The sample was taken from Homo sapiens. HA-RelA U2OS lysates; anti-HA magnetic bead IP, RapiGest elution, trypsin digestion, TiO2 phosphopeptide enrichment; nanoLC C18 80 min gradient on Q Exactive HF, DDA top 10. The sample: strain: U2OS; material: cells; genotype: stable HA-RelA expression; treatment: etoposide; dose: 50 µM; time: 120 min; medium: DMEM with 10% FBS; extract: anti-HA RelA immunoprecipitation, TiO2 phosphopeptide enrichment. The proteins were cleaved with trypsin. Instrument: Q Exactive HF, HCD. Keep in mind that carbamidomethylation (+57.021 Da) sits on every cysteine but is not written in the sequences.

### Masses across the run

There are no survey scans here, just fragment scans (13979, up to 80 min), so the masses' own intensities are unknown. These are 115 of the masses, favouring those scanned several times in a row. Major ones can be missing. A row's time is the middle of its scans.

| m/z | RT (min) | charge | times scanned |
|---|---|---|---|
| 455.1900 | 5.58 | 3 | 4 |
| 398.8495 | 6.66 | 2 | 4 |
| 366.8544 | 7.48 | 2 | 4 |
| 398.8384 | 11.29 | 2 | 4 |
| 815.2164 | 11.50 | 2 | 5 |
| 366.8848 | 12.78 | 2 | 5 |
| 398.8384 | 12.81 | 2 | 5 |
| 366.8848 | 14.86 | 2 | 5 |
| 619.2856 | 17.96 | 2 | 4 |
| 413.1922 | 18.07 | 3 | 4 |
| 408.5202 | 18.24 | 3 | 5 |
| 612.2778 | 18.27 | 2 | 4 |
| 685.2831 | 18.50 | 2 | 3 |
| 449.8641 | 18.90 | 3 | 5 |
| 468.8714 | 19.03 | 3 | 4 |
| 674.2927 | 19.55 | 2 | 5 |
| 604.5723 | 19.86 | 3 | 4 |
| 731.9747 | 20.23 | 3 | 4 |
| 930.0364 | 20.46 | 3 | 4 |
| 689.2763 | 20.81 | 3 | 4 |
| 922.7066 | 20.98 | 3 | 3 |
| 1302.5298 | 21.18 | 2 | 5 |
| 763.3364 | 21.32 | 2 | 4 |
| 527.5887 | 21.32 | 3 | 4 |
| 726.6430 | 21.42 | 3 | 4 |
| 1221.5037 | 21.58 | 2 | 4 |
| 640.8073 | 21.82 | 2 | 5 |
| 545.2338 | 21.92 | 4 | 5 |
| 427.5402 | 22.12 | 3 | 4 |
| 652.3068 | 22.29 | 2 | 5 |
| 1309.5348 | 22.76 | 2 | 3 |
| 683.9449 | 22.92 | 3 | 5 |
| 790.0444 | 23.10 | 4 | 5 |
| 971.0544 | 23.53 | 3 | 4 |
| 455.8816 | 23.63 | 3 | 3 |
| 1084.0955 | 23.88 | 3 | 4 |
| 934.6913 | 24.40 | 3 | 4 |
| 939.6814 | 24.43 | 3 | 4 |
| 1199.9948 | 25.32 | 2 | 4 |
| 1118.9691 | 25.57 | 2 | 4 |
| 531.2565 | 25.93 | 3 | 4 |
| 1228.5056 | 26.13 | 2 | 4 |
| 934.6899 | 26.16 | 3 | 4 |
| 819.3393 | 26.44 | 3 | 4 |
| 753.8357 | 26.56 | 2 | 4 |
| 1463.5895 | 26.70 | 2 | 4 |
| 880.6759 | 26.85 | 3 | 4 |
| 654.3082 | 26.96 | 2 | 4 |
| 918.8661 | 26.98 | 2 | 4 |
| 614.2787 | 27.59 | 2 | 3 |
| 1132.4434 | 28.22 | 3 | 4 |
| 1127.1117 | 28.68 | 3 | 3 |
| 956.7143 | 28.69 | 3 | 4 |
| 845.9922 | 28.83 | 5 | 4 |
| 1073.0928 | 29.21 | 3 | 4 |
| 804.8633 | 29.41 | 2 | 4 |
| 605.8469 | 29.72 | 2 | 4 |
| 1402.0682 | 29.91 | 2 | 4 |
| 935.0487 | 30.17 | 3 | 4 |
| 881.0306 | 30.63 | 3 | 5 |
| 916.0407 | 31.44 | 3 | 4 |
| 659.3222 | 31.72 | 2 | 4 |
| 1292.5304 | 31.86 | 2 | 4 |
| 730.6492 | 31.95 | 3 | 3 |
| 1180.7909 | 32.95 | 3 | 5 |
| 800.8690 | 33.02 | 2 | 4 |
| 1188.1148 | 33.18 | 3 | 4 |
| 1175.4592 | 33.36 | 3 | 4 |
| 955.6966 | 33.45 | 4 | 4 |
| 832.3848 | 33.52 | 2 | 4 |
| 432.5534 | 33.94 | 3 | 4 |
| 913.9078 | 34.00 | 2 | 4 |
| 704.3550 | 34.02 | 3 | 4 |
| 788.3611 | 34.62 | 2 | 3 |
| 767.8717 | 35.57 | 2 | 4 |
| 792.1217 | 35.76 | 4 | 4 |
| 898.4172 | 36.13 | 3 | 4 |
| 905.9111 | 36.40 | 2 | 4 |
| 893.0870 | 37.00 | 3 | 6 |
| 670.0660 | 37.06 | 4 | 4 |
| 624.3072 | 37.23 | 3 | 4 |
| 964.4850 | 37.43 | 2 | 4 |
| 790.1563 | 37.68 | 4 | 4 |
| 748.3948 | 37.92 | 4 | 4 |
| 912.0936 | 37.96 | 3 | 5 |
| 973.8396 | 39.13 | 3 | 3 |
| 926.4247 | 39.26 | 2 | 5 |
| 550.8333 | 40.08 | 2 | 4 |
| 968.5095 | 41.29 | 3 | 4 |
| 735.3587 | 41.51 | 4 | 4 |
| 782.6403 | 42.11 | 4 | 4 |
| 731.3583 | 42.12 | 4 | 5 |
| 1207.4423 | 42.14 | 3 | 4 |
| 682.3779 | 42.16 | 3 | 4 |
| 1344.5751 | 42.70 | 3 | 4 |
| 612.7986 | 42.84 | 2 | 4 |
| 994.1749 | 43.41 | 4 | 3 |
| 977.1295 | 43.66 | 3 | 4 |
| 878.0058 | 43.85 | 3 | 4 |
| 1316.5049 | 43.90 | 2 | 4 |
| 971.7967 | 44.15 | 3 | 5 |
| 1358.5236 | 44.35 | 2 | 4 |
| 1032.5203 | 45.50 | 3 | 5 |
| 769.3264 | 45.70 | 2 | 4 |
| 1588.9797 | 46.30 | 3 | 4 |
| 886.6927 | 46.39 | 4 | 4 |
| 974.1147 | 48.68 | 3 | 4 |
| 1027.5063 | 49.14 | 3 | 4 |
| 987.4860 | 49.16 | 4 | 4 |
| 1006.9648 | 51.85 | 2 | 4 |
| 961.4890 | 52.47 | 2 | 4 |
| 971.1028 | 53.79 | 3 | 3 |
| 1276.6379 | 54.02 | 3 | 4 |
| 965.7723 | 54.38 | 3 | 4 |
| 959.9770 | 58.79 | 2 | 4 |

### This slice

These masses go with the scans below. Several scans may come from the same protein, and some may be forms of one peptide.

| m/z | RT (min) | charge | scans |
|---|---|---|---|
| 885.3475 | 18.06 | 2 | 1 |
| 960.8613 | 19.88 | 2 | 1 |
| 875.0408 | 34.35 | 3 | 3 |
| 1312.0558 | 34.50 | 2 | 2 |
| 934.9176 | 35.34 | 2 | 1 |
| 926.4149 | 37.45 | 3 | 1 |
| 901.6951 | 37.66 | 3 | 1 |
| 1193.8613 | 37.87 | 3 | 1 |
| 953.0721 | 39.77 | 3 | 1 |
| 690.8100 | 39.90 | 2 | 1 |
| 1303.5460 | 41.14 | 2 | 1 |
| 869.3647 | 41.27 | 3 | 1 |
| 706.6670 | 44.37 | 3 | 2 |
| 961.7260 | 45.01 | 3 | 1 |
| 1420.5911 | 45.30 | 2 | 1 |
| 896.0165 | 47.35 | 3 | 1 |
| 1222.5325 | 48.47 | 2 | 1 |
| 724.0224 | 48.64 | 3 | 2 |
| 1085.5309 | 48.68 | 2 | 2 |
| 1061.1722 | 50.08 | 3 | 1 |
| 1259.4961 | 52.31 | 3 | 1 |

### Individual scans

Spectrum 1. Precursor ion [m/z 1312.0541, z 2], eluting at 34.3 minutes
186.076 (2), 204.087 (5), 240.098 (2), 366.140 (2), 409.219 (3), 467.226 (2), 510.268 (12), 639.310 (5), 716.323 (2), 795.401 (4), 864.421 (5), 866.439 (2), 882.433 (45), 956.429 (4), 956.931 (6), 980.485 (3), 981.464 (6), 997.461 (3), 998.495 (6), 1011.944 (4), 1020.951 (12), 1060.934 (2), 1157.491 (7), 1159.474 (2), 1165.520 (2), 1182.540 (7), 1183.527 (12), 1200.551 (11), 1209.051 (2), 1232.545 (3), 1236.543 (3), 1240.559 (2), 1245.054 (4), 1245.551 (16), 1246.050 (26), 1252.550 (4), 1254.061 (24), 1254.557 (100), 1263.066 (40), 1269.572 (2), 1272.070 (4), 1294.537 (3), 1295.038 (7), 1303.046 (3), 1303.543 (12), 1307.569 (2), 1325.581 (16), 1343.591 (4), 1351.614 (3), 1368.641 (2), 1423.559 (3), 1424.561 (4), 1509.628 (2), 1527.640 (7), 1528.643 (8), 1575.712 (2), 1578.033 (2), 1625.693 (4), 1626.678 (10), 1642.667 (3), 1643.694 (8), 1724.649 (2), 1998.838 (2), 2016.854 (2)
Match: QQIDELRDSDS(+79.97)VCDSGVETSFR
Chance of being right: 99%
What each peak is:
186.076 2 ?
204.087 5 ?
240.098 2 b2-NH3
366.140 2 ?
409.219 3 y3
467.226 2 b4-H2O
510.268 12 y4
639.310 5 y5
716.323 2 ?
795.401 4 y7
864.421 5 y8-H2O
866.439 2 b7-NH3
882.433 45 y8
956.429 4 y17-H3PO4++
956.931 6 y17-H3PO4++ isotope
980.485 3 b8-H2O
981.464 6 b8-NH3
997.461 3 y9
998.495 6 b8
1011.944 4 ?
1020.951 12 y18-H3PO4++
1060.934 2 y18-H2O++
1157.491 7 y10
1159.474 2 ?
1165.520 2 ?
1182.540 7 b10-H2O
1183.527 12 b10-NH3
1200.551 11 b10
1209.051 2 ?
1232.545 3 ?
1236.543 3 ?
1240.559 2 ?
1245.054 4 ?
1245.551 16 ?
1246.050 26 ?
1252.550 4 ?
1254.061 24 ?
1254.557 100 ?
1263.066 40 prec-H3PO4++
1269.572 2 b11-H3PO4
1272.070 4 ?
1294.537 3 ?
1295.038 7 ?
1303.046 3 prec-H2O++
1303.543 12 prec-NH3++
1307.569 2 ?
1325.581 16 y12-H3PO4
1343.591 4 ?
1351.614 3 ?
1368.641 2 b12-H3PO4
1423.559 3 y12
1424.561 4 y12 isotope
1509.628 2 ?
1527.640 7 y14-H3PO4
1528.643 8 y14-H3PO4 isotope
1575.712 2 ?
1578.033 2 ?
1625.693 4 ?
1626.678 10 ?
1642.667 3 y15-H3PO4
1643.694 8 b14-H3PO4
1724.649 2 b14-NH3
1998.838 2 ?
2016.854 2 ?

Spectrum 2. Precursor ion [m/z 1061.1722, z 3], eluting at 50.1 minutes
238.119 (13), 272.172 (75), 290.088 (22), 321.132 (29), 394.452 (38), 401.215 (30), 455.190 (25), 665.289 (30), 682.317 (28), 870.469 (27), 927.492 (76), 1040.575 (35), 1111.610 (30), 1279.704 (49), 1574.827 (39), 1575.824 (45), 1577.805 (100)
Match: VTAGWPSEPGQGDLNPES(+79.97)PAALGQDLLEPR
Chance of being right: 90%
What each peak is:
238.119 13 ?
272.172 75 y2
290.088 22 ?
321.132 29 ?
394.452 38 ?
401.215 30 y3
455.190 25 int(PGQGD)
665.289 30 ?
682.317 28 ?
870.469 27 y7
927.492 76 y8
1040.575 35 y9
1111.610 30 y10
1279.704 49 y12
1574.827 39 y15-H3PO4
1575.824 45 y15-H3PO4 isotope
1577.805 100 ?

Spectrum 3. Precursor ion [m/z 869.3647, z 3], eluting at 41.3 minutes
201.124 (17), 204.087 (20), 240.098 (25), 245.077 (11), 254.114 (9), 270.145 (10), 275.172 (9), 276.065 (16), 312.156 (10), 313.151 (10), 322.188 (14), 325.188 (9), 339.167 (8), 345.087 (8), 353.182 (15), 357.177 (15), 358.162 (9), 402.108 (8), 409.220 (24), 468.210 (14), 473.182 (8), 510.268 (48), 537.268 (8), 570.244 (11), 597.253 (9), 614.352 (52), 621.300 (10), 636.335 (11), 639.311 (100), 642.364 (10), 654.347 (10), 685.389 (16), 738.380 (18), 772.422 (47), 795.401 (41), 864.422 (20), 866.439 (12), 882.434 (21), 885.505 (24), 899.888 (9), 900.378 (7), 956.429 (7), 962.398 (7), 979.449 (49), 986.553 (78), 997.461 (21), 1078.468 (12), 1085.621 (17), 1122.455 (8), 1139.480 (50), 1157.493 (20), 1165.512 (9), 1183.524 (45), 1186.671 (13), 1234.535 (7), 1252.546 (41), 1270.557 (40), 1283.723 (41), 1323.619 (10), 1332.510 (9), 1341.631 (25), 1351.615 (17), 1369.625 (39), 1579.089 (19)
Compared with scan 1, this peptide measures about 17.02 Da lighter. Recurring here: scan 1's y3, y4, y5 and y7. Shifted by that mass: that scan's b10 to 1183.524.
Match: (-17.03)-QQIDELRDSDSVCDS(+79.97)GVETSFR
Chance of being right: 98%
What each peak is:
201.124 17 ?
204.087 20 ?
240.098 25 b2
245.077 11 int(DE)
254.114 9 ?
270.145 10 ?
275.172 9 ?
276.065 16 int(CD)
312.156 10 ?
313.151 10 ?
322.188 14 y2
325.188 9 a3
339.167 8 ?
345.087 8 ?
353.182 15 b3
357.177 15 int(QID)
358.162 9 int(IDE)
402.108 8 ?
409.220 24 y3
468.210 14 b4
473.182 8 ?
510.268 48 y4
537.268 8 ?
570.244 11 y10-H3PO4++
597.253 9 b5
614.352 52 ?
621.300 10 y5-H2O
636.335 11 ?
639.311 100 y5
642.364 10 ?
654.347 10 ?
685.389 16 ?
738.380 18 y6
772.422 47 ?
795.401 41 y7
864.422 20 y8-H3PO4
866.439 12 b7
882.434 21 ?
885.505 24 ?
899.888 9 y16-H3PO4++
900.378 7 ?
956.429 7 y17-H3PO4++
962.398 7 y8
979.449 49 y9-H3PO4
986.553 78 ?
997.461 21 ?
1078.468 12 y19-H3PO4++
1085.621 17 ?
1122.455 8 ?
1139.480 50 y10-H3PO4
1157.493 20 ?
1165.512 9 b10-H2O
1183.524 45 b10
1186.671 13 ?
1234.535 7 ?
1252.546 41 b11-H2O
1270.557 40 b11
1283.723 41 ?
1323.619 10 ?
1332.510 9 ?
1341.631 25 a12
1351.615 17 b12-H2O
1369.625 39 b12
1579.089 19 ?

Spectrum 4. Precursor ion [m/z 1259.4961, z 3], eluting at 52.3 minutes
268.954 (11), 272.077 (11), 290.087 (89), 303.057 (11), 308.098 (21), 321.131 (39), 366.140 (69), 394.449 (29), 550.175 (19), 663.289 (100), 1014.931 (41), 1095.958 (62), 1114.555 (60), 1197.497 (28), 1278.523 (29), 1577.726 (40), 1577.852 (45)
Match: no confident match

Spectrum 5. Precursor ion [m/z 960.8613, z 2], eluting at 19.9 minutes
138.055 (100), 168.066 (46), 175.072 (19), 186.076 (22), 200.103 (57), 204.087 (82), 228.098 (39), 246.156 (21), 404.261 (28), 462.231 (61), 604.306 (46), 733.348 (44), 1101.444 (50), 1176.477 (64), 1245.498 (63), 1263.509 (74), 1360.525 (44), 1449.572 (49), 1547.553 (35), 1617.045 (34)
Match: SSAQADSGSS(+79.97)DDEAASEAR
Chance of being right: 55%
Other contenders: SSAQADSGS(+79.97)SDDEAASEAR 35%
The fragments leave the site open.
What each peak is under the best match:
138.055 100 ?
168.066 46 ?
175.072 19 b2
186.076 22 ?
200.103 57 int(AQ)
204.087 82 ?
228.098 39 b3-H2O
246.156 21 y2
404.261 28 ?
462.231 61 y4
604.306 46 y6
733.348 44 y7
1101.444 50 ?
1176.477 64 y12-H3PO4
1245.498 63 ?
1263.509 74 y13-H3PO4
1360.525 44 ?
1449.572 49 y15-H3PO4
1547.553 35 y15
1617.045 34 ?

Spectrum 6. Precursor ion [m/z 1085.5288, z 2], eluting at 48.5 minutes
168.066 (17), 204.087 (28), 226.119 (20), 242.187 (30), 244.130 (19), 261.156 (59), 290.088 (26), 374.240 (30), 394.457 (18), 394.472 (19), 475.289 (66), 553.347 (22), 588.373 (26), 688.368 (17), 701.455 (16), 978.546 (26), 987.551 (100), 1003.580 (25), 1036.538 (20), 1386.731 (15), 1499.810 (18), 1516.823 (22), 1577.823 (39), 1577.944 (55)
Match: KLS(+79.97)FTES(+79.97)LTSGASLLTLNK
Chance of being right: 40%
Other contenders: KLS(+79.97)FTESLT(+79.97)SGASLLTLNK 25%; KLSFTES(+79.97)LT(+79.97)SGASLLTLNK 10%; KLSFT(+79.97)ES(+79.97)LTSGASLLTLNK 10%; other 15%
The fragments leave the site open.
What each peak is under the best match:
168.066 17 ?
204.087 28 ?
226.119 20 ?
242.187 30 b2
244.130 19 y2-NH3
261.156 59 y2
290.088 26 ?
374.240 30 y3
394.457 18 ?
394.472 19 ?
475.289 66 y4
553.347 22 ?
588.373 26 y5
688.368 17 b6-H3PO4
701.455 16 y6
978.546 26 ?
987.551 100 ?
1003.580 25 y10
1036.538 20 prec-H3PO4++
1386.731 15 ?
1499.810 18 ?
1516.823 22 y15-H3PO4
1577.823 39 ?
1577.944 55 ?

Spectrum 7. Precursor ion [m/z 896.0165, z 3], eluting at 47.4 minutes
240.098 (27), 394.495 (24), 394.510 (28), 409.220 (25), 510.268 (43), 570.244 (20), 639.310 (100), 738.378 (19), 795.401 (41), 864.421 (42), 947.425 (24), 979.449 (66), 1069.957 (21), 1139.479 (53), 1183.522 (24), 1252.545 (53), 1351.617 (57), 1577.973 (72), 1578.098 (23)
Against scan 3, this peptide measures about 79.96 Da heavier. The peaks in common include scan 3's b2, b10, y3, y4, y5, y6 and y7.
Match: (-17.03)-QQIDELRDSDS(+79.97)VCDS(+79.97)GVETSFR
Chance of being right: 80%
Other contenders: (-17.03)-QQIDELRDS(+79.97)DSVCDS(+79.97)GVETSFR 15%
The fragments leave the site open.
What each peak is under the best match:
240.098 27 b2
394.495 24 ?
394.510 28 ?
409.220 25 y3
510.268 43 y4
570.244 20 y10-H3PO4++
639.310 100 y5
738.378 19 y6
795.401 41 y7
864.421 42 y8-H3PO4
947.425 24 ?
979.449 66 y9-H3PO4
1069.957 21 ?
1139.479 53 y10-H3PO4
1183.522 24 b10
1252.545 53 b11-H3PO4
1351.617 57 b12-H3PO4
1577.973 72 ?
1578.098 23 ?

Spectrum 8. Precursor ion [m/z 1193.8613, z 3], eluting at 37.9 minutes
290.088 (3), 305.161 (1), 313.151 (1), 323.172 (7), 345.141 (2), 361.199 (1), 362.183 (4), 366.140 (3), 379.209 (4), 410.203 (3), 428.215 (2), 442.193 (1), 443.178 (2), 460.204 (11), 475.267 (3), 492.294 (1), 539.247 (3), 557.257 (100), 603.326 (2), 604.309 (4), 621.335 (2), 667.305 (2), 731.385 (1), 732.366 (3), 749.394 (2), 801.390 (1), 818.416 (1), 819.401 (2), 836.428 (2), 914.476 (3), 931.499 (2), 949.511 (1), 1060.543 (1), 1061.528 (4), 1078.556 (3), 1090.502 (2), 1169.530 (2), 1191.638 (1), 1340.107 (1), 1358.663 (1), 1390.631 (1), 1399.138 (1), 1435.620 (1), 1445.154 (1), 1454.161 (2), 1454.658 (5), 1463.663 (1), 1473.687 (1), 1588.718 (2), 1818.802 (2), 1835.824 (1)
Match: QLHLEGASLELS(+79.97)DDDTESKTSDVNETQPPQSE
Chance of being right: 35%
Other contenders: QLHLEGASLELSDDDTESKTS(+79.97)DVNETQPPQSE 15%; QLHLEGASLELSDDDTES(+79.97)KTSDVNETQPPQSE 15%; QLHLEGASLELSDDDT(+79.97)ESKTSDVNETQPPQSE 10%; other 25%
The fragments leave the site open.
What each peak is under the best match:
290.088 3 ?
305.161 1 ?
313.151 1 int(PQS)
323.172 7 int(QPP)
345.141 2 y3-H2O
361.199 1 b3-H2O
362.183 4 b3-NH3
366.140 3 ?
379.209 4 b3
410.203 3 b8-NH3++
428.215 2 ?
442.193 1 y4-H2O
443.178 2 y4-NH3
460.204 11 y4
475.267 3 ?
492.294 1 b4
539.247 3 y5-H2O
557.257 100 y5
603.326 2 b5-H2O
604.309 4 b5-NH3
621.335 2 b5
667.305 2 y6-H2O
731.385 1 b7-H2O
732.366 3 b7-NH3
749.394 2 b7
801.390 1 ?
818.416 1 b8-H2O
819.401 2 b8-NH3
836.428 2 b8
914.476 3 ?
931.499 2 b9-H2O
949.511 1 b9
1060.543 1 b10-H2O
1061.528 4 b10-NH3
1078.556 3 b10
1090.502 2 ?
1169.530 2 ?
1191.638 1 b11
1340.107 1 ?
1358.663 1 ?
1390.631 1 ?
1399.138 1 b26-H3PO4++
1435.620 1 ?
1445.154 1 ?
1454.161 2 ?
1454.658 5 ?
1463.663 1 ?
1473.687 1 ?
1588.718 2 ?
1818.802 2 ?
1835.824 1 b17-H3PO4

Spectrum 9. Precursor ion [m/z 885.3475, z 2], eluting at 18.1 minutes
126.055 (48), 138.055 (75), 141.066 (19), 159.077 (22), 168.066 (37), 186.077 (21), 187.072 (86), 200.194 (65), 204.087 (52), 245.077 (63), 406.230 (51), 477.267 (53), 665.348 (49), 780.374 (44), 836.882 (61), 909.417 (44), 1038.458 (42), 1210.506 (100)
Match: GEEDEGDEEDSTAGTTK
Chance of being right: 99%
What each peak is:
126.055 48 ?
138.055 75 ?
141.066 19 ?
159.077 22 a2
168.066 37 ?
186.077 21 ?
187.072 86 b2
200.194 65 ?
204.087 52 ?
245.077 63 int(ED)
406.230 51 y4
477.267 53 y5
665.348 49 y7
780.374 44 y8
836.882 61 ?
909.417 44 y9
1038.458 42 y10
1210.506 100 y12

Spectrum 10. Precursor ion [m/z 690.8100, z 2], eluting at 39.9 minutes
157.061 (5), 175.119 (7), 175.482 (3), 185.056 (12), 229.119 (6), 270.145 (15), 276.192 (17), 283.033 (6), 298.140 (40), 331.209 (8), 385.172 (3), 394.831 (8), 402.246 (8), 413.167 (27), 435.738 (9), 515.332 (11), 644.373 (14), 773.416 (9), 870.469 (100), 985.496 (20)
Match: S(+79.97)DLDPEELAGVR
Chance of being right: 99%
What each peak is:
157.061 5 ?
175.119 7 y1
175.482 3 ?
185.056 12 b2-H3PO4
229.119 6 int(DL)
270.145 15 ?
276.192 17 ?
283.033 6 b2
298.140 40 b3-H3PO4
331.209 8 y3
385.172 3 ?
394.831 8 ?
402.246 8 y4
413.167 27 b4-H3PO4
435.738 9 y8++
515.332 11 y5
644.373 14 y6
773.416 9 y7
870.469 100 y8
985.496 20 y9

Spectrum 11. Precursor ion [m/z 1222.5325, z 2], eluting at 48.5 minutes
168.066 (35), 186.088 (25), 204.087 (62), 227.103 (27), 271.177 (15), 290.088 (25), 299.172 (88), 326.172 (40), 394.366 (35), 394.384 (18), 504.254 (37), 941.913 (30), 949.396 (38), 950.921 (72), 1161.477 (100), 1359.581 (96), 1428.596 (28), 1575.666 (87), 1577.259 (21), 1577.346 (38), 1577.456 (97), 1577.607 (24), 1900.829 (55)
Match: NALFPEVFS(+79.97)PTPDENSDQNSR
Chance of being right: 90%
What each peak is:
168.066 35 ?
186.088 25 b2
204.087 62 ?
227.103 27 int(PE)
271.177 15 a3
290.088 25 ?
299.172 88 b3
326.172 40 int(PEV)
394.366 35 ?
394.384 18 ?
504.254 37 y4
941.913 30 ?
949.396 38 y8
950.921 72 y17-H3PO4++
1161.477 100 y10
1359.581 96 y12
1428.596 28 y13-H3PO4
1575.666 87 y14-H3PO4
1577.259 21 ?
1577.346 38 ?
1577.456 97 ?
1577.607 24 ?
1900.829 55 y17-H3PO4

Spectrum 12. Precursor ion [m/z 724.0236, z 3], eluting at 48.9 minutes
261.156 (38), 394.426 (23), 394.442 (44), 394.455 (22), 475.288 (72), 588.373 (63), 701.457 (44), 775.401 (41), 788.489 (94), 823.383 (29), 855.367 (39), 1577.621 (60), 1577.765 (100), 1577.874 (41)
Match: KLS(+79.97)FTESLTS(+79.97)GASLLTLNK
Chance of being right: 20%
Other contenders: KLS(+79.97)FTESLT(+79.97)SGASLLTLNK 20%; KLSFT(+79.97)ESLTS(+79.97)GASLLTLNK 15%; KLSFT(+79.97)ESLT(+79.97)SGASLLTLNK 10%; other 35%
The fragments leave the site open.
What each peak is under the best match:
261.156 38 y2
394.426 23 ?
394.442 44 ?
394.455 22 ?
475.288 72 y4
588.373 63 y5
701.457 44 y6
775.401 41 b7-H3PO4
788.489 94 y7
823.383 29 ?
855.367 39 b7-H2O
1577.621 60 ?
1577.765 100 ?
1577.874 41 ?

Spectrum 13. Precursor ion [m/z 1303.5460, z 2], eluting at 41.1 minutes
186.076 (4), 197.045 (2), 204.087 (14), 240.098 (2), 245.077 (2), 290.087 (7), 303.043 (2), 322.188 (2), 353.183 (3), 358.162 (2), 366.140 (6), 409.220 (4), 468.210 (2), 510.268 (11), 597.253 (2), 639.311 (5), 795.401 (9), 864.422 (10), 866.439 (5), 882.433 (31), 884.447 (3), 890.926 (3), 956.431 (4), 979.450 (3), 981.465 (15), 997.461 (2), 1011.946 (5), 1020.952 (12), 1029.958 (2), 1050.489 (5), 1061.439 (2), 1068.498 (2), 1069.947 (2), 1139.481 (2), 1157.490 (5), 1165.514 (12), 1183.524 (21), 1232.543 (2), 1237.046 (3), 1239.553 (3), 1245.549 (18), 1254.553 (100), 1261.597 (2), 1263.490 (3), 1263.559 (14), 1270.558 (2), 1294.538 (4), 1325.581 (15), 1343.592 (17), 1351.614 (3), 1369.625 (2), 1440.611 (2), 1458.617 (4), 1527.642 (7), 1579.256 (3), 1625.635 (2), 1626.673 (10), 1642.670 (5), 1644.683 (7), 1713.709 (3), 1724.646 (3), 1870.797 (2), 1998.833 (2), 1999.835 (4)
The same neutral mass as scan 3, at another charge and at about the same time. A modification may sit on another residue here, which would move the fragments between the two sites. Shared peaks include scan 3's b4, b5, b7, y2, y3, y4, y5 and y7.
Match: (-17.03)-QQIDELRDS(+79.97)DSVCDSGVETSFR
Chance of being right: 70%
Other contenders: (-17.03)-QQIDELRDSDSVCDS(+79.97)GVETSFR 20%; (-17.03)-QQIDELRDSDS(+79.97)VCDSGVETSFR 10%
The fragments leave the site open.
What each peak is under the best match:
186.076 4 ?
197.045 2 ?
204.087 14 ?
240.098 2 b2
245.077 2 int(DE)
290.087 7 ?
303.043 2 ?
322.188 2 y2
353.183 3 b3
358.162 2 int(IDE)
366.140 6 ?
409.220 4 y3
468.210 2 b4
510.268 11 y4
597.253 2 b5
639.311 5 y5
795.401 9 y7
864.422 10 y8-H2O
866.439 5 b7
882.433 31 y8
884.447 3 ?
890.926 3 ?
956.431 4 y17-H3PO4++
979.450 3 y9-H2O
981.465 15 b8
997.461 2 y9
1011.946 5 ?
1020.952 12 y18-H3PO4++
1029.958 2 ?
1050.489 5 b9-H3PO4
1061.439 2 ?
1068.498 2 ?
1069.947 2 y18++
1139.481 2 y10-H2O
1157.490 5 y10
1165.514 12 b10-H3PO4
1183.524 21 ?
1232.543 2 ?
1237.046 3 ?
1239.553 3 ?
1245.549 18 ?
1254.553 100 prec-H3PO4++
1261.597 2 ?
1263.490 3 b10
1263.559 14 ?
1270.558 2 ?
1294.538 4 prec-H2O++
1325.581 15 y12-H2O
1343.592 17 y12
1351.614 3 b12-H3PO4
1369.625 2 ?
1440.611 2 y13-H2O
1458.617 4 y13
1527.642 7 y14-H3PO4
1579.256 3 ?
1625.635 2 ?
1626.673 10 b14-H3PO4
1642.670 5 y15-H3PO4
1644.683 7 ?
1713.709 3 b15-H3PO4
1724.646 3 b14
1870.797 2 ?
1998.833 2 b18-H3PO4
1999.835 4 b18-H3PO4 isotope

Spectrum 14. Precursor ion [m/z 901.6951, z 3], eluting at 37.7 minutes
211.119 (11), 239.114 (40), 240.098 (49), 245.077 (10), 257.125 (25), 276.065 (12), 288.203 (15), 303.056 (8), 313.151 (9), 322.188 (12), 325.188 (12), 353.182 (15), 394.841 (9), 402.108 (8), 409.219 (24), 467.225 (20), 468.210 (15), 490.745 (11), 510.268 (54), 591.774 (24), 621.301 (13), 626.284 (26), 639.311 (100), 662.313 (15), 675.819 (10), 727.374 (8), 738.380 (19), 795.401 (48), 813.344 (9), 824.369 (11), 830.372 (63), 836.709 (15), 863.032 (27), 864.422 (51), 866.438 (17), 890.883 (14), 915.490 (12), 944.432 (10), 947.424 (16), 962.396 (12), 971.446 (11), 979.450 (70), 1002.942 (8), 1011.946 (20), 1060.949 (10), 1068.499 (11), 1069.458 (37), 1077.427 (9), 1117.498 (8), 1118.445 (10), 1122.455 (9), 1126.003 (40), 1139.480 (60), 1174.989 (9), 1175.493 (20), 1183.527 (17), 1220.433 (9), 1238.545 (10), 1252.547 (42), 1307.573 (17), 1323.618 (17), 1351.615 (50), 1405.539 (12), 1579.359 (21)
Relative to scan 1, this peptide measures about 79.97 Da heavier. Recurring here: scan 1's y3, y4, y5 and y7. Moved by the same mass: scan 1's y8 to 962.396, y9 to 1077.427.
Match: QQIDELRDSDS(+79.97)VCDS(+79.97)GVETSFR
Chance of being right: 85%
Other contenders: QQIDELRDS(+79.97)DSVCDS(+79.97)GVETSFR 15%
The fragments leave the site open.
What each peak is under the best match:
211.119 11 ?
239.114 40 b2-H2O
240.098 49 b2-NH3
245.077 10 int(DE)
257.125 25 b2
276.065 12 int(CD)
288.203 15 ?
303.056 8 ?
313.151 9 ?
322.188 12 y2
325.188 12 ?
353.182 15 b3-NH3
394.841 9 ?
402.108 8 ?
409.219 24 y3
467.225 20 b4-H2O
468.210 15 b4-NH3
490.745 11 b8-H2O++
510.268 54 y4
591.774 24 b10-H2O++
621.301 13 y5-H2O
626.284 26 ?
639.311 100 y5
662.313 15 ?
675.819 10 ?
727.374 8 ?
738.380 19 y6
795.401 48 y7
813.344 9 ?
824.369 11 ?
830.372 63 ?
836.709 15 ?
863.032 27 ?
864.422 51 y8-H3PO4
866.438 17 b7-NH3
890.883 14 ?
915.490 12 ?
944.432 10 ?
947.424 16 ?
962.396 12 y8
971.446 11 ?
979.450 70 y9-H3PO4
1002.942 8 ?
1011.946 20 ?
1060.949 10 ?
1068.499 11 b9-NH3
1069.458 37 ?
1077.427 9 y9
1117.498 8 ?
1118.445 10 y19-H3PO4++
1122.455 9 ?
1126.003 40 ?
1139.480 60 y10-H3PO4
1174.989 9 y20-H3PO4++
1175.493 20 y20-H3PO4++ isotope
1183.527 17 b10-NH3
1220.433 9 y10-NH3
1238.545 10 y11-H3PO4
1252.547 42 ?
1307.573 17 ?
1323.618 17 ?
1351.615 50 ?
1405.539 12 y12-H3PO4
1579.359 21 ?

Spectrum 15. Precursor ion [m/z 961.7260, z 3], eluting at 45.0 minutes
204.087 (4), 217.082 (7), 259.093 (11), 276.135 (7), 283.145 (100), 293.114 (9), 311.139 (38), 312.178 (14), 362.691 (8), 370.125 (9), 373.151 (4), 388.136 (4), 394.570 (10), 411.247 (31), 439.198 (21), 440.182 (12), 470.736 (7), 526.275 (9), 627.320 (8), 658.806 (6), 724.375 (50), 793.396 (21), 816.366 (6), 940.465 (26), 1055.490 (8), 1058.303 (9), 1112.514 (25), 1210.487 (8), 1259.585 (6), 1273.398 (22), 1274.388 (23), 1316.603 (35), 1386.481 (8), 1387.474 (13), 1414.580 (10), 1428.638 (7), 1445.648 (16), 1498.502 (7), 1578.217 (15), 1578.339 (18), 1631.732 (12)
Match: FYEEEENGGVWEGFGDFS(+79.97)PTDVHR
Chance of being right: 99%
What each peak is:
204.087 4 ?
217.082 7 int(TD)
259.093 11 int(EE)
276.135 7 ?
283.145 100 a2
293.114 9 int(YE)
311.139 38 b2
312.178 14 y2
362.691 8 y6++
370.125 9 int(EEE-H2O)
373.151 4 int(WEG)
388.136 4 int(EEE)
394.570 10 ?
411.247 31 y3
439.198 21 ?
440.182 12 b3
470.736 7 y8-H3PO4++
526.275 9 y4
627.320 8 y5
658.806 6 y12-H3PO4++
724.375 50 y6
793.396 21 y7-H3PO4
816.366 6 y14-H3PO4++
940.465 26 y8-H3PO4
1055.490 8 y9-H3PO4
1058.303 9 ?
1112.514 25 y10-H3PO4
1210.487 8 y10
1259.585 6 y11-H3PO4
1273.398 22 ?
1274.388 23 ?
1316.603 35 y12-H3PO4
1386.481 8 ?
1387.474 13 ?
1414.580 10 y12
1428.638 7 ?
1445.648 16 y13-H3PO4
1498.502 7 ?
1578.217 15 ?
1578.339 18 ?
1631.732 12 y14-H3PO4

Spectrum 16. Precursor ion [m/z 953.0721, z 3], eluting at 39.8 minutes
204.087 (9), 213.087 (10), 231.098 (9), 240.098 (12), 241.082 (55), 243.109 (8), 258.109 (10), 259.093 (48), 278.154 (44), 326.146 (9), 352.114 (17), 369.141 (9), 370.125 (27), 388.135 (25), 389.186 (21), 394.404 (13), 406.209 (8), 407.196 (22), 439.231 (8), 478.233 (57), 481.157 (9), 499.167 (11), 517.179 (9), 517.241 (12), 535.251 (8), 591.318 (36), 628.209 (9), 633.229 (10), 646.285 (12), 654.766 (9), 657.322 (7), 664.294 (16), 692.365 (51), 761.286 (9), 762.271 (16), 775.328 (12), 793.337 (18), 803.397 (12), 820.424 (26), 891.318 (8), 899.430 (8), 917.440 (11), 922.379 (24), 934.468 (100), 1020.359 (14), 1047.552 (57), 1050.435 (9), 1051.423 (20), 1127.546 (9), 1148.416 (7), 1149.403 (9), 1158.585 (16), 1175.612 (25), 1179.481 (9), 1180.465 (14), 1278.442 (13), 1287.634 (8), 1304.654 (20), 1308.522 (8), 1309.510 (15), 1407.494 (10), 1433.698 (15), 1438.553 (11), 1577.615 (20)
Match: QPS(+79.97)KEEEEEEEEEQLNQTLAEMK
Chance of being right: 99%
What each peak is:
204.087 9 ?
213.087 10 ?
231.098 9 int(EE-CO)
240.098 12 int(EQ-H2O)
241.082 55 int(EE-H2O)
243.109 8 int(NQ)
258.109 10 int(EQ)
259.093 48 int(EE)
278.154 44 y2
326.146 9 ?
352.114 17 ?
369.141 9 ?
370.125 27 int(EEE-H2O)
388.135 25 int(EEE)
389.186 21 y3-H2O
394.404 13 ?
406.209 8 ?
407.196 22 y3
439.231 8 ?
478.233 57 y4
481.157 9 ?
499.167 11 ?
517.179 9 int(EEEE)
517.241 12 ?
535.251 8 ?
591.318 36 y5
628.209 9 ?
633.229 10 b5-NH3
646.285 12 ?
654.766 9 ?
657.322 7 ?
664.294 16 ?
692.365 51 y6
761.286 9 b6-H2O
762.271 16 b6-NH3
775.328 12 ?
793.337 18 ?
803.397 12 y7-NH3
820.424 26 y7
891.318 8 b7-NH3
899.430 8 ?
917.440 11 y8-NH3
922.379 24 ?
934.468 100 y8
1020.359 14 b8-NH3
1047.552 57 y9
1050.435 9 ?
1051.423 20 ?
1127.546 9 ?
1148.416 7 b9-H2O
1149.403 9 b9-NH3
1158.585 16 y10-NH3
1175.612 25 y10
1179.481 9 ?
1180.465 14 ?
1278.442 13 b10-NH3
1287.634 8 y11-NH3
1304.654 20 y11
1308.522 8 ?
1309.510 15 ?
1407.494 10 b11-NH3
1433.698 15 y12
1438.553 11 ?
1577.615 20 ?

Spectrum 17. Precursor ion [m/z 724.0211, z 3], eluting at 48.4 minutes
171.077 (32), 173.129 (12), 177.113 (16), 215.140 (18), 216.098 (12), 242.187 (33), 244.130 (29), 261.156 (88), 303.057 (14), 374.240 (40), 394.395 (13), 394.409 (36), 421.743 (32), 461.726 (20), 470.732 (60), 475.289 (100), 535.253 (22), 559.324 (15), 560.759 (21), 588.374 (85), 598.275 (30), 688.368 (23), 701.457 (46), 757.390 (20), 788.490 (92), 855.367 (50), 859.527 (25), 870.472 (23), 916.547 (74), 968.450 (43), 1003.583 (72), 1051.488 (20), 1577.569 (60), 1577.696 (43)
Match: KLS(+79.97)FTES(+79.97)LTSGASLLTLNK
Chance of being right: 65%
Other contenders: KLSFT(+79.97)ES(+79.97)LTSGASLLTLNK 30%
The fragments leave the site open.
What each peak is under the best match:
171.077 32 ?
173.129 12 ?
177.113 16 ?
215.140 18 int(LT)
216.098 12 int(SGA)
242.187 33 b2
244.130 29 y2-NH3
261.156 88 y2
303.057 14 ?
374.240 40 y3
394.395 13 ?
394.409 36 ?
421.743 32 ?
461.726 20 ?
470.732 60 ?
475.289 100 y4
535.253 22 b9-H3PO4++
559.324 15 b5-H3PO4
560.759 21 ?
588.374 85 y5
598.275 30 ?
688.368 23 b6-H3PO4
701.457 46 y6
757.390 20 ?
788.490 92 y7
855.367 50 b7-H3PO4
859.527 25 y8
870.472 23 ?
916.547 74 y9
968.450 43 b8-H3PO4
1003.583 72 y10
1051.488 20 ?
1577.569 60 ?
1577.696 43 ?

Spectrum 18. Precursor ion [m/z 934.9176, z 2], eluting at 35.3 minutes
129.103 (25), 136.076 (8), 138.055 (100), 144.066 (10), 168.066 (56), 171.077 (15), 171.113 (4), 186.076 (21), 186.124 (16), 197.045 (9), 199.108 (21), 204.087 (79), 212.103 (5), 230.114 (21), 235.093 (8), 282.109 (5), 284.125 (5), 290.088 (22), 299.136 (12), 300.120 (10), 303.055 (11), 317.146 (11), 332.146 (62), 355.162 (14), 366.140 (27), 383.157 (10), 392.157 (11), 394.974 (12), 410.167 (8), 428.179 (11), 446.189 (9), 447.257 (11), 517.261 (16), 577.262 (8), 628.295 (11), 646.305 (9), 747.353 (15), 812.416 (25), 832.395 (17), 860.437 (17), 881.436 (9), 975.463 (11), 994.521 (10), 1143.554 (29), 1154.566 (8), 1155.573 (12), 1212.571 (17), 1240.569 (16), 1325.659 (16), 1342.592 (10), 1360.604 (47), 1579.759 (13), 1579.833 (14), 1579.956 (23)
Match: ESTQLS(+79.97)PADLTEGKPTD
Chance of being right: 99%
What each peak is:
129.103 25 ?
136.076 8 ?
138.055 100 ?
144.066 10 ?
168.066 56 ?
171.077 15 ?
171.113 4 ?
186.076 21 ?
186.124 16 ?
197.045 9 ?
199.108 21 ?
204.087 79 ?
212.103 5 ?
230.114 21 ?
235.093 8 y2
282.109 5 ?
284.125 5 int(PAD)
290.088 22 ?
299.136 12 int(STQ-H2O)
300.120 10 b3-H2O
303.055 11 ?
317.146 11 int(STQ)
332.146 62 y3
355.162 14 ?
366.140 27 ?
383.157 10 ?
392.157 11 ?
394.974 12 ?
410.167 8 ?
428.179 11 b4-H2O
446.189 9 b4
447.257 11 ?
517.261 16 y5
577.262 8 ?
628.295 11 b6-H3PO4
646.305 9 y6
747.353 15 y7
812.416 25 ?
832.395 17 ?
860.437 17 y8
881.436 9 ?
975.463 11 y9
994.521 10 ?
1143.554 29 y11
1154.566 8 ?
1155.573 12 ?
1212.571 17 y12-H3PO4
1240.569 16 ?
1325.659 16 y13-H3PO4
1342.592 10 ?
1360.604 47 ?
1579.759 13 ?
1579.833 14 ?
1579.956 23 ?

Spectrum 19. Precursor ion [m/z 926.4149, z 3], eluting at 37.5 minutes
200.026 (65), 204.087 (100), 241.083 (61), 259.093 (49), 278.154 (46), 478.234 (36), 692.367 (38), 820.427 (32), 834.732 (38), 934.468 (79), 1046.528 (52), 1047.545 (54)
Compared with scan 16, this peptide measures about 79.97 Da lighter. Shared peaks include that scan's y2, y4, y6, y7, y8 and y9.
Match: QPSKEEEEEEEEEQLNQTLAEMK
Chance of being right: 90%
What each peak is:
200.026 65 ?
204.087 100 ?
241.083 61 int(EE-H2O)
259.093 49 int(EE)
278.154 46 y2
478.234 36 y4
692.367 38 y6
820.427 32 y7
834.732 38 ?
934.468 79 y8
1046.528 52 ?
1047.545 54 y9

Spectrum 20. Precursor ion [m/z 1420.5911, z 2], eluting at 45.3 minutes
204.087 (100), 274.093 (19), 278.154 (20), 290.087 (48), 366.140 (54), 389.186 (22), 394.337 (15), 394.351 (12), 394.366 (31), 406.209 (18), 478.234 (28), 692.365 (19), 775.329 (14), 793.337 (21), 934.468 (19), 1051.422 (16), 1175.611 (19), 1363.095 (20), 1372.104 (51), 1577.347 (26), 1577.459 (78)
Against scan 16, the neutral mass is about 17.03 Da lighter. The peaks in common include that scan's y2, y4, y6, y8 and y10.
Match: (-17.03)-QPS(+79.97)KEEEEEEEEEQLNQTLAEMK
Chance of being right: 90%
What each peak is:
204.087 100 ?
274.093 19 ?
278.154 20 y2
290.087 48 ?
366.140 54 ?
389.186 22 y3-H2O
394.337 15 ?
394.351 12 ?
394.366 31 ?
406.209 18 b4-H3PO4
478.234 28 y4
692.365 19 y6
775.329 14 ?
793.337 21 b7-H3PO4
934.468 19 y8
1051.422 16 b9-H3PO4
1175.611 19 y10
1363.095 20 ?
1372.104 51 ?
1577.347 26 ?
1577.459 78 ?

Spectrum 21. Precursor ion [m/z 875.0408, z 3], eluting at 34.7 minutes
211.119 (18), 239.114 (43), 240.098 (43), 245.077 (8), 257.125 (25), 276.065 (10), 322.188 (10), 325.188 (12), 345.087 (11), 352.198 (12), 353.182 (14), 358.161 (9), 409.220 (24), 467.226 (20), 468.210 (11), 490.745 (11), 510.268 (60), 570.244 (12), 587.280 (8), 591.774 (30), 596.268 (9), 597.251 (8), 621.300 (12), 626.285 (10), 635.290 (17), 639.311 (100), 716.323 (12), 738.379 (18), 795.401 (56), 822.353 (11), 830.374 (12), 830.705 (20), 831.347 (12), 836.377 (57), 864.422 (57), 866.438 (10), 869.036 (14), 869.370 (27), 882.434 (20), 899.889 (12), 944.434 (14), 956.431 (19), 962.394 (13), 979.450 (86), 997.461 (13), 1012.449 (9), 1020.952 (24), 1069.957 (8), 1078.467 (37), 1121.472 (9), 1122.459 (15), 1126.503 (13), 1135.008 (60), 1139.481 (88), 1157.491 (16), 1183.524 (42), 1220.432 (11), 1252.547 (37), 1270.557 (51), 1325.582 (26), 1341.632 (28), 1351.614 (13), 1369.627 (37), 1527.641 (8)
Same neutral mass as scan 1, at another charge and at about the same time. A modification may sit on another residue here, which would move the fragments between the two sites. The peaks in common include that scan's y3, y4, y5 and y7.
Match: QQIDELRDSDSVCDS(+79.97)GVETSFR
Chance of being right: 95%
What each peak is:
211.119 18 ?
239.114 43 b2-H2O
240.098 43 b2-NH3
245.077 8 int(DE)
257.125 25 b2
276.065 10 int(CD)
322.188 10 y2
325.188 12 ?
345.087 11 ?
352.198 12 b3-H2O
353.182 14 b3-NH3
358.161 9 int(IDE)
409.220 24 y3
467.226 20 b4-H2O
468.210 11 b4-NH3
490.745 11 b8-H2O++
510.268 60 y4
570.244 12 y10-H3PO4++
587.280 8 ?
591.774 30 b10-H2O++
596.268 9 b5-H2O
597.251 8 b5-NH3
621.300 12 y5-H2O
626.285 10 ?
635.290 17 b11-H2O++
639.311 100 y5
716.323 12 ?
738.379 18 y6
795.401 56 y7
822.353 11 b14-H2O++
830.374 12 ?
830.705 20 ?
831.347 12 ?
836.377 57 ?
864.422 57 y8-H3PO4
866.438 10 b7-NH3
869.036 14 prec-H2O+++
869.370 27 prec-NH3+++
882.434 20 ?
899.889 12 y16-H3PO4++
944.434 14 ?
956.431 19 y17-H3PO4++
962.394 13 y8
979.450 86 y9-H3PO4
997.461 13 ?
1012.449 9 ?
1020.952 24 y18-H3PO4++
1069.957 8 ?
1078.467 37 y19-H3PO4++
1121.472 9 ?
1122.459 15 ?
1126.503 13 ?
1135.008 60 y20-H3PO4++
1139.481 88 y10-H3PO4
1157.491 16 ?
1183.524 42 b10-NH3
1220.432 11 y10-NH3
1252.547 37 ?
1270.557 51 b11-NH3
1325.582 26 y12-H3PO4
1341.632 28 ?
1351.614 13 ?
1369.627 37 b12-NH3
1527.641 8 y14-H3PO4

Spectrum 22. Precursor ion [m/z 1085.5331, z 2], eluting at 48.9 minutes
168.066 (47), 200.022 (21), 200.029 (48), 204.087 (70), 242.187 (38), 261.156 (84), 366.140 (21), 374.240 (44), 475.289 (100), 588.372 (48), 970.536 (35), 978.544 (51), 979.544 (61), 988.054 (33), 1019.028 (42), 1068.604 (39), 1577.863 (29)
Match: KLSFTES(+79.97)LTS(+79.97)GASLLTLNK
Chance of being right: 15%
Other contenders: KLSFTESLT(+79.97)S(+79.97)GASLLTLNK 10%; KLSFTES(+79.97)LT(+79.97)SGASLLTLNK 10%; KLSFTESLTS(+79.97)GAS(+79.97)LLTLNK 10%; other 55%
The fragments leave the site open.
What each peak is under the best match:
168.066 47 ?
200.022 21 ?
200.029 48 ?
204.087 70 ?
242.187 38 b2
261.156 84 y2
366.140 21 ?
374.240 44 y3
475.289 100 y4
588.372 48 y5
970.536 35 ?
978.544 51 ?
979.544 61 ?
988.054 33 ?
1019.028 42 ?
1068.604 39 ?
1577.863 29 ?

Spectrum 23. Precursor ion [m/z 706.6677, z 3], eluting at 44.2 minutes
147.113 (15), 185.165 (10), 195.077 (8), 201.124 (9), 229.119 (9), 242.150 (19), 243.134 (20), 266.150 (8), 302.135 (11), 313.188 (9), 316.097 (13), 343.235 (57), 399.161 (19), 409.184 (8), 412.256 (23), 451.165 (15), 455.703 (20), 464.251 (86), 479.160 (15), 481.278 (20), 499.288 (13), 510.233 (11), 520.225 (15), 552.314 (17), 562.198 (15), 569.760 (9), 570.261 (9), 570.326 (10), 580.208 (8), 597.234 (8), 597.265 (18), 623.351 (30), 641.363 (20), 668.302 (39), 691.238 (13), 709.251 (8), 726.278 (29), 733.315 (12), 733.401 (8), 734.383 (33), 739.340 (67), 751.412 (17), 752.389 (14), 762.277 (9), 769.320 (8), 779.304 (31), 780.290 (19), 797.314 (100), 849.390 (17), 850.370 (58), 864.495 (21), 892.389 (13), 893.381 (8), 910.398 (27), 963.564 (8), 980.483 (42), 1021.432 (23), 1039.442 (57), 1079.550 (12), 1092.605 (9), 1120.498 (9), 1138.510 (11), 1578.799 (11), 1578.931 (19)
Match: QM(+15.99)GYTEAIEVIQAASS(+79.97)PVK
Chance of being right: 99%
What each peak is:
147.113 15 y1
185.165 10 ?
195.077 8 ?
201.124 9 int(EV-CO)
229.119 9 int(EV)
242.150 19 int(IQ)
243.134 20 int(IE)
266.150 8 ?
302.135 11 int(TEA)
313.188 9 int(IQA)
316.097 13 b3-NH3
343.235 57 y3
399.161 19 ?
409.184 8 ?
412.256 23 y4-H3PO4
451.165 15 ?
455.703 20 ?
464.251 86 ?
479.160 15 b4-NH3
481.278 20 ?
499.288 13 y5-H3PO4
510.233 11 y4
520.225 15 ?
552.314 17 ?
562.198 15 ?
569.760 9 ?
570.261 9 ?
570.326 10 y6-H3PO4
580.208 8 b5-NH3
597.234 8 b5
597.265 18 y5
623.351 30 ?
641.363 20 y7-H3PO4
668.302 39 y6
691.238 13 ?
709.251 8 b6-NH3
726.278 29 b6
733.315 12 b7-CH4SO
733.401 8 ?
734.383 33 ?
739.340 67 y7
751.412 17 ?
752.389 14 ?
762.277 9 ?
769.320 8 a7
779.304 31 b7-H2O
780.290 19 b7-NH3
797.314 100 b7
849.390 17 y8-H2O
850.370 58 y8-NH3
864.495 21 ?
892.389 13 b8-H2O
893.381 8 ?
910.398 27 b8
963.564 8 ?
980.483 42 y9
1021.432 23 b9-H2O
1039.442 57 b9
1079.550 12 y10
1092.605 9 ?
1120.498 9 b10-H2O
1138.510 11 b10
1578.799 11 ?
1578.931 19 ?

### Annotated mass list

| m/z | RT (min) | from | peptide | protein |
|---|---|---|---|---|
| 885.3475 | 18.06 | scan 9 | GEEDEGDEEDSTAGTTK | FTSJ3 |
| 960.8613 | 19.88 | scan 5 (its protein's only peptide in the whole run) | SSAQADSGSS(+79.97)DDEAASEAR (site uncertain) | IFRD2 (rests on one peptide) |
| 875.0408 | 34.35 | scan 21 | QQIDELRDSDSVCDS(+79.97)GVETSFR | NFKB1 |
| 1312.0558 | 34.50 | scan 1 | QQIDELRDSDS(+79.97)VCDSGVETSFR | NFKB1 |
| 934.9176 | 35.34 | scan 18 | ESTQLS(+79.97)PADLTEGKPTD | NSUN2 |
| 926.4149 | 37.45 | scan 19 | QPSKEEEEEEEEEQLNQTLAEMK | FTSJ3 |
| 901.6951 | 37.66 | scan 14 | QQIDELRDSDS(+79.97)VCDS(+79.97)GVETSFR (site uncertain) | NFKB1 |
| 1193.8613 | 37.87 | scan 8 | QLHLEGASLELS(+79.97)DDDTESKTSDVNETQPPQSE (only a guess) | MYH10, if the peptide is right |
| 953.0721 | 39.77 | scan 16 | QPS(+79.97)KEEEEEEEEEQLNQTLAEMK | FTSJ3 |
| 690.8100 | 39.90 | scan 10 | S(+79.97)DLDPEELAGVR | FTSJ3 |
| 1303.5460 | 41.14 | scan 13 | (-17.03)-QQIDELRDS(+79.97)DSVCDSGVETSFR (site uncertain) | NFKB1 |
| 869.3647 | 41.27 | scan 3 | (-17.03)-QQIDELRDSDSVCDS(+79.97)GVETSFR | NFKB1 |
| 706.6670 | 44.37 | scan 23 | QM(+15.99)GYTEAIEVIQAASS(+79.97)PVK | NFKB1 |
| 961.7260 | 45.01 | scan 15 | FYEEEENGGVWEGFGDFS(+79.97)PTDVHR | NFKB1 |
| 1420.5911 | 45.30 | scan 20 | (-17.03)-QPS(+79.97)KEEEEEEEEEQLNQTLAEMK | FTSJ3 |
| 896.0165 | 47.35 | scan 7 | (-17.03)-QQIDELRDSDS(+79.97)VCDS(+79.97)GVETSFR (site uncertain) | NFKB1 |
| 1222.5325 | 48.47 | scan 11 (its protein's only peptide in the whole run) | NALFPEVFS(+79.97)PTPDENSDQNSR | MISP (rests on one peptide) |
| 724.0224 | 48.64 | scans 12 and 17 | KLS(+79.97)FTES(+79.97)LTSGASLLTLNK (site uncertain) | NFKB1 |
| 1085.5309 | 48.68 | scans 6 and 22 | KLS(+79.97)FTES(+79.97)LTSGASLLTLNK (site uncertain) | NFKB1 |
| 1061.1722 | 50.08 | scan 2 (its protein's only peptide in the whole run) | VTAGWPSEPGQGDLNPES(+79.97)PAALGQDLLEPR | RREB1 (rests on one peptide) |
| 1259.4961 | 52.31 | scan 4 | not assigned | - |

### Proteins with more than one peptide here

- Scans 1, 3, 6, 7, 13, 14, 15, 17, 21 and 23: 4 peptides of Nuclear factor NF-kappa-B p105 subunit (NFKB1, P19838). These scans cover residues 284-307, 878-896 and 913-953 of its 968 residues. Scans 12 and 22 may belong here too.
- Scans 9, 10, 16, 19 and 20: 3 peptides of pre-rRNA 2'-O-ribose RNA methyltransferase FTSJ3 (FTSJ3, Q8IY81). These scans cover residues 337-376 and 471-482 of its 847 residues.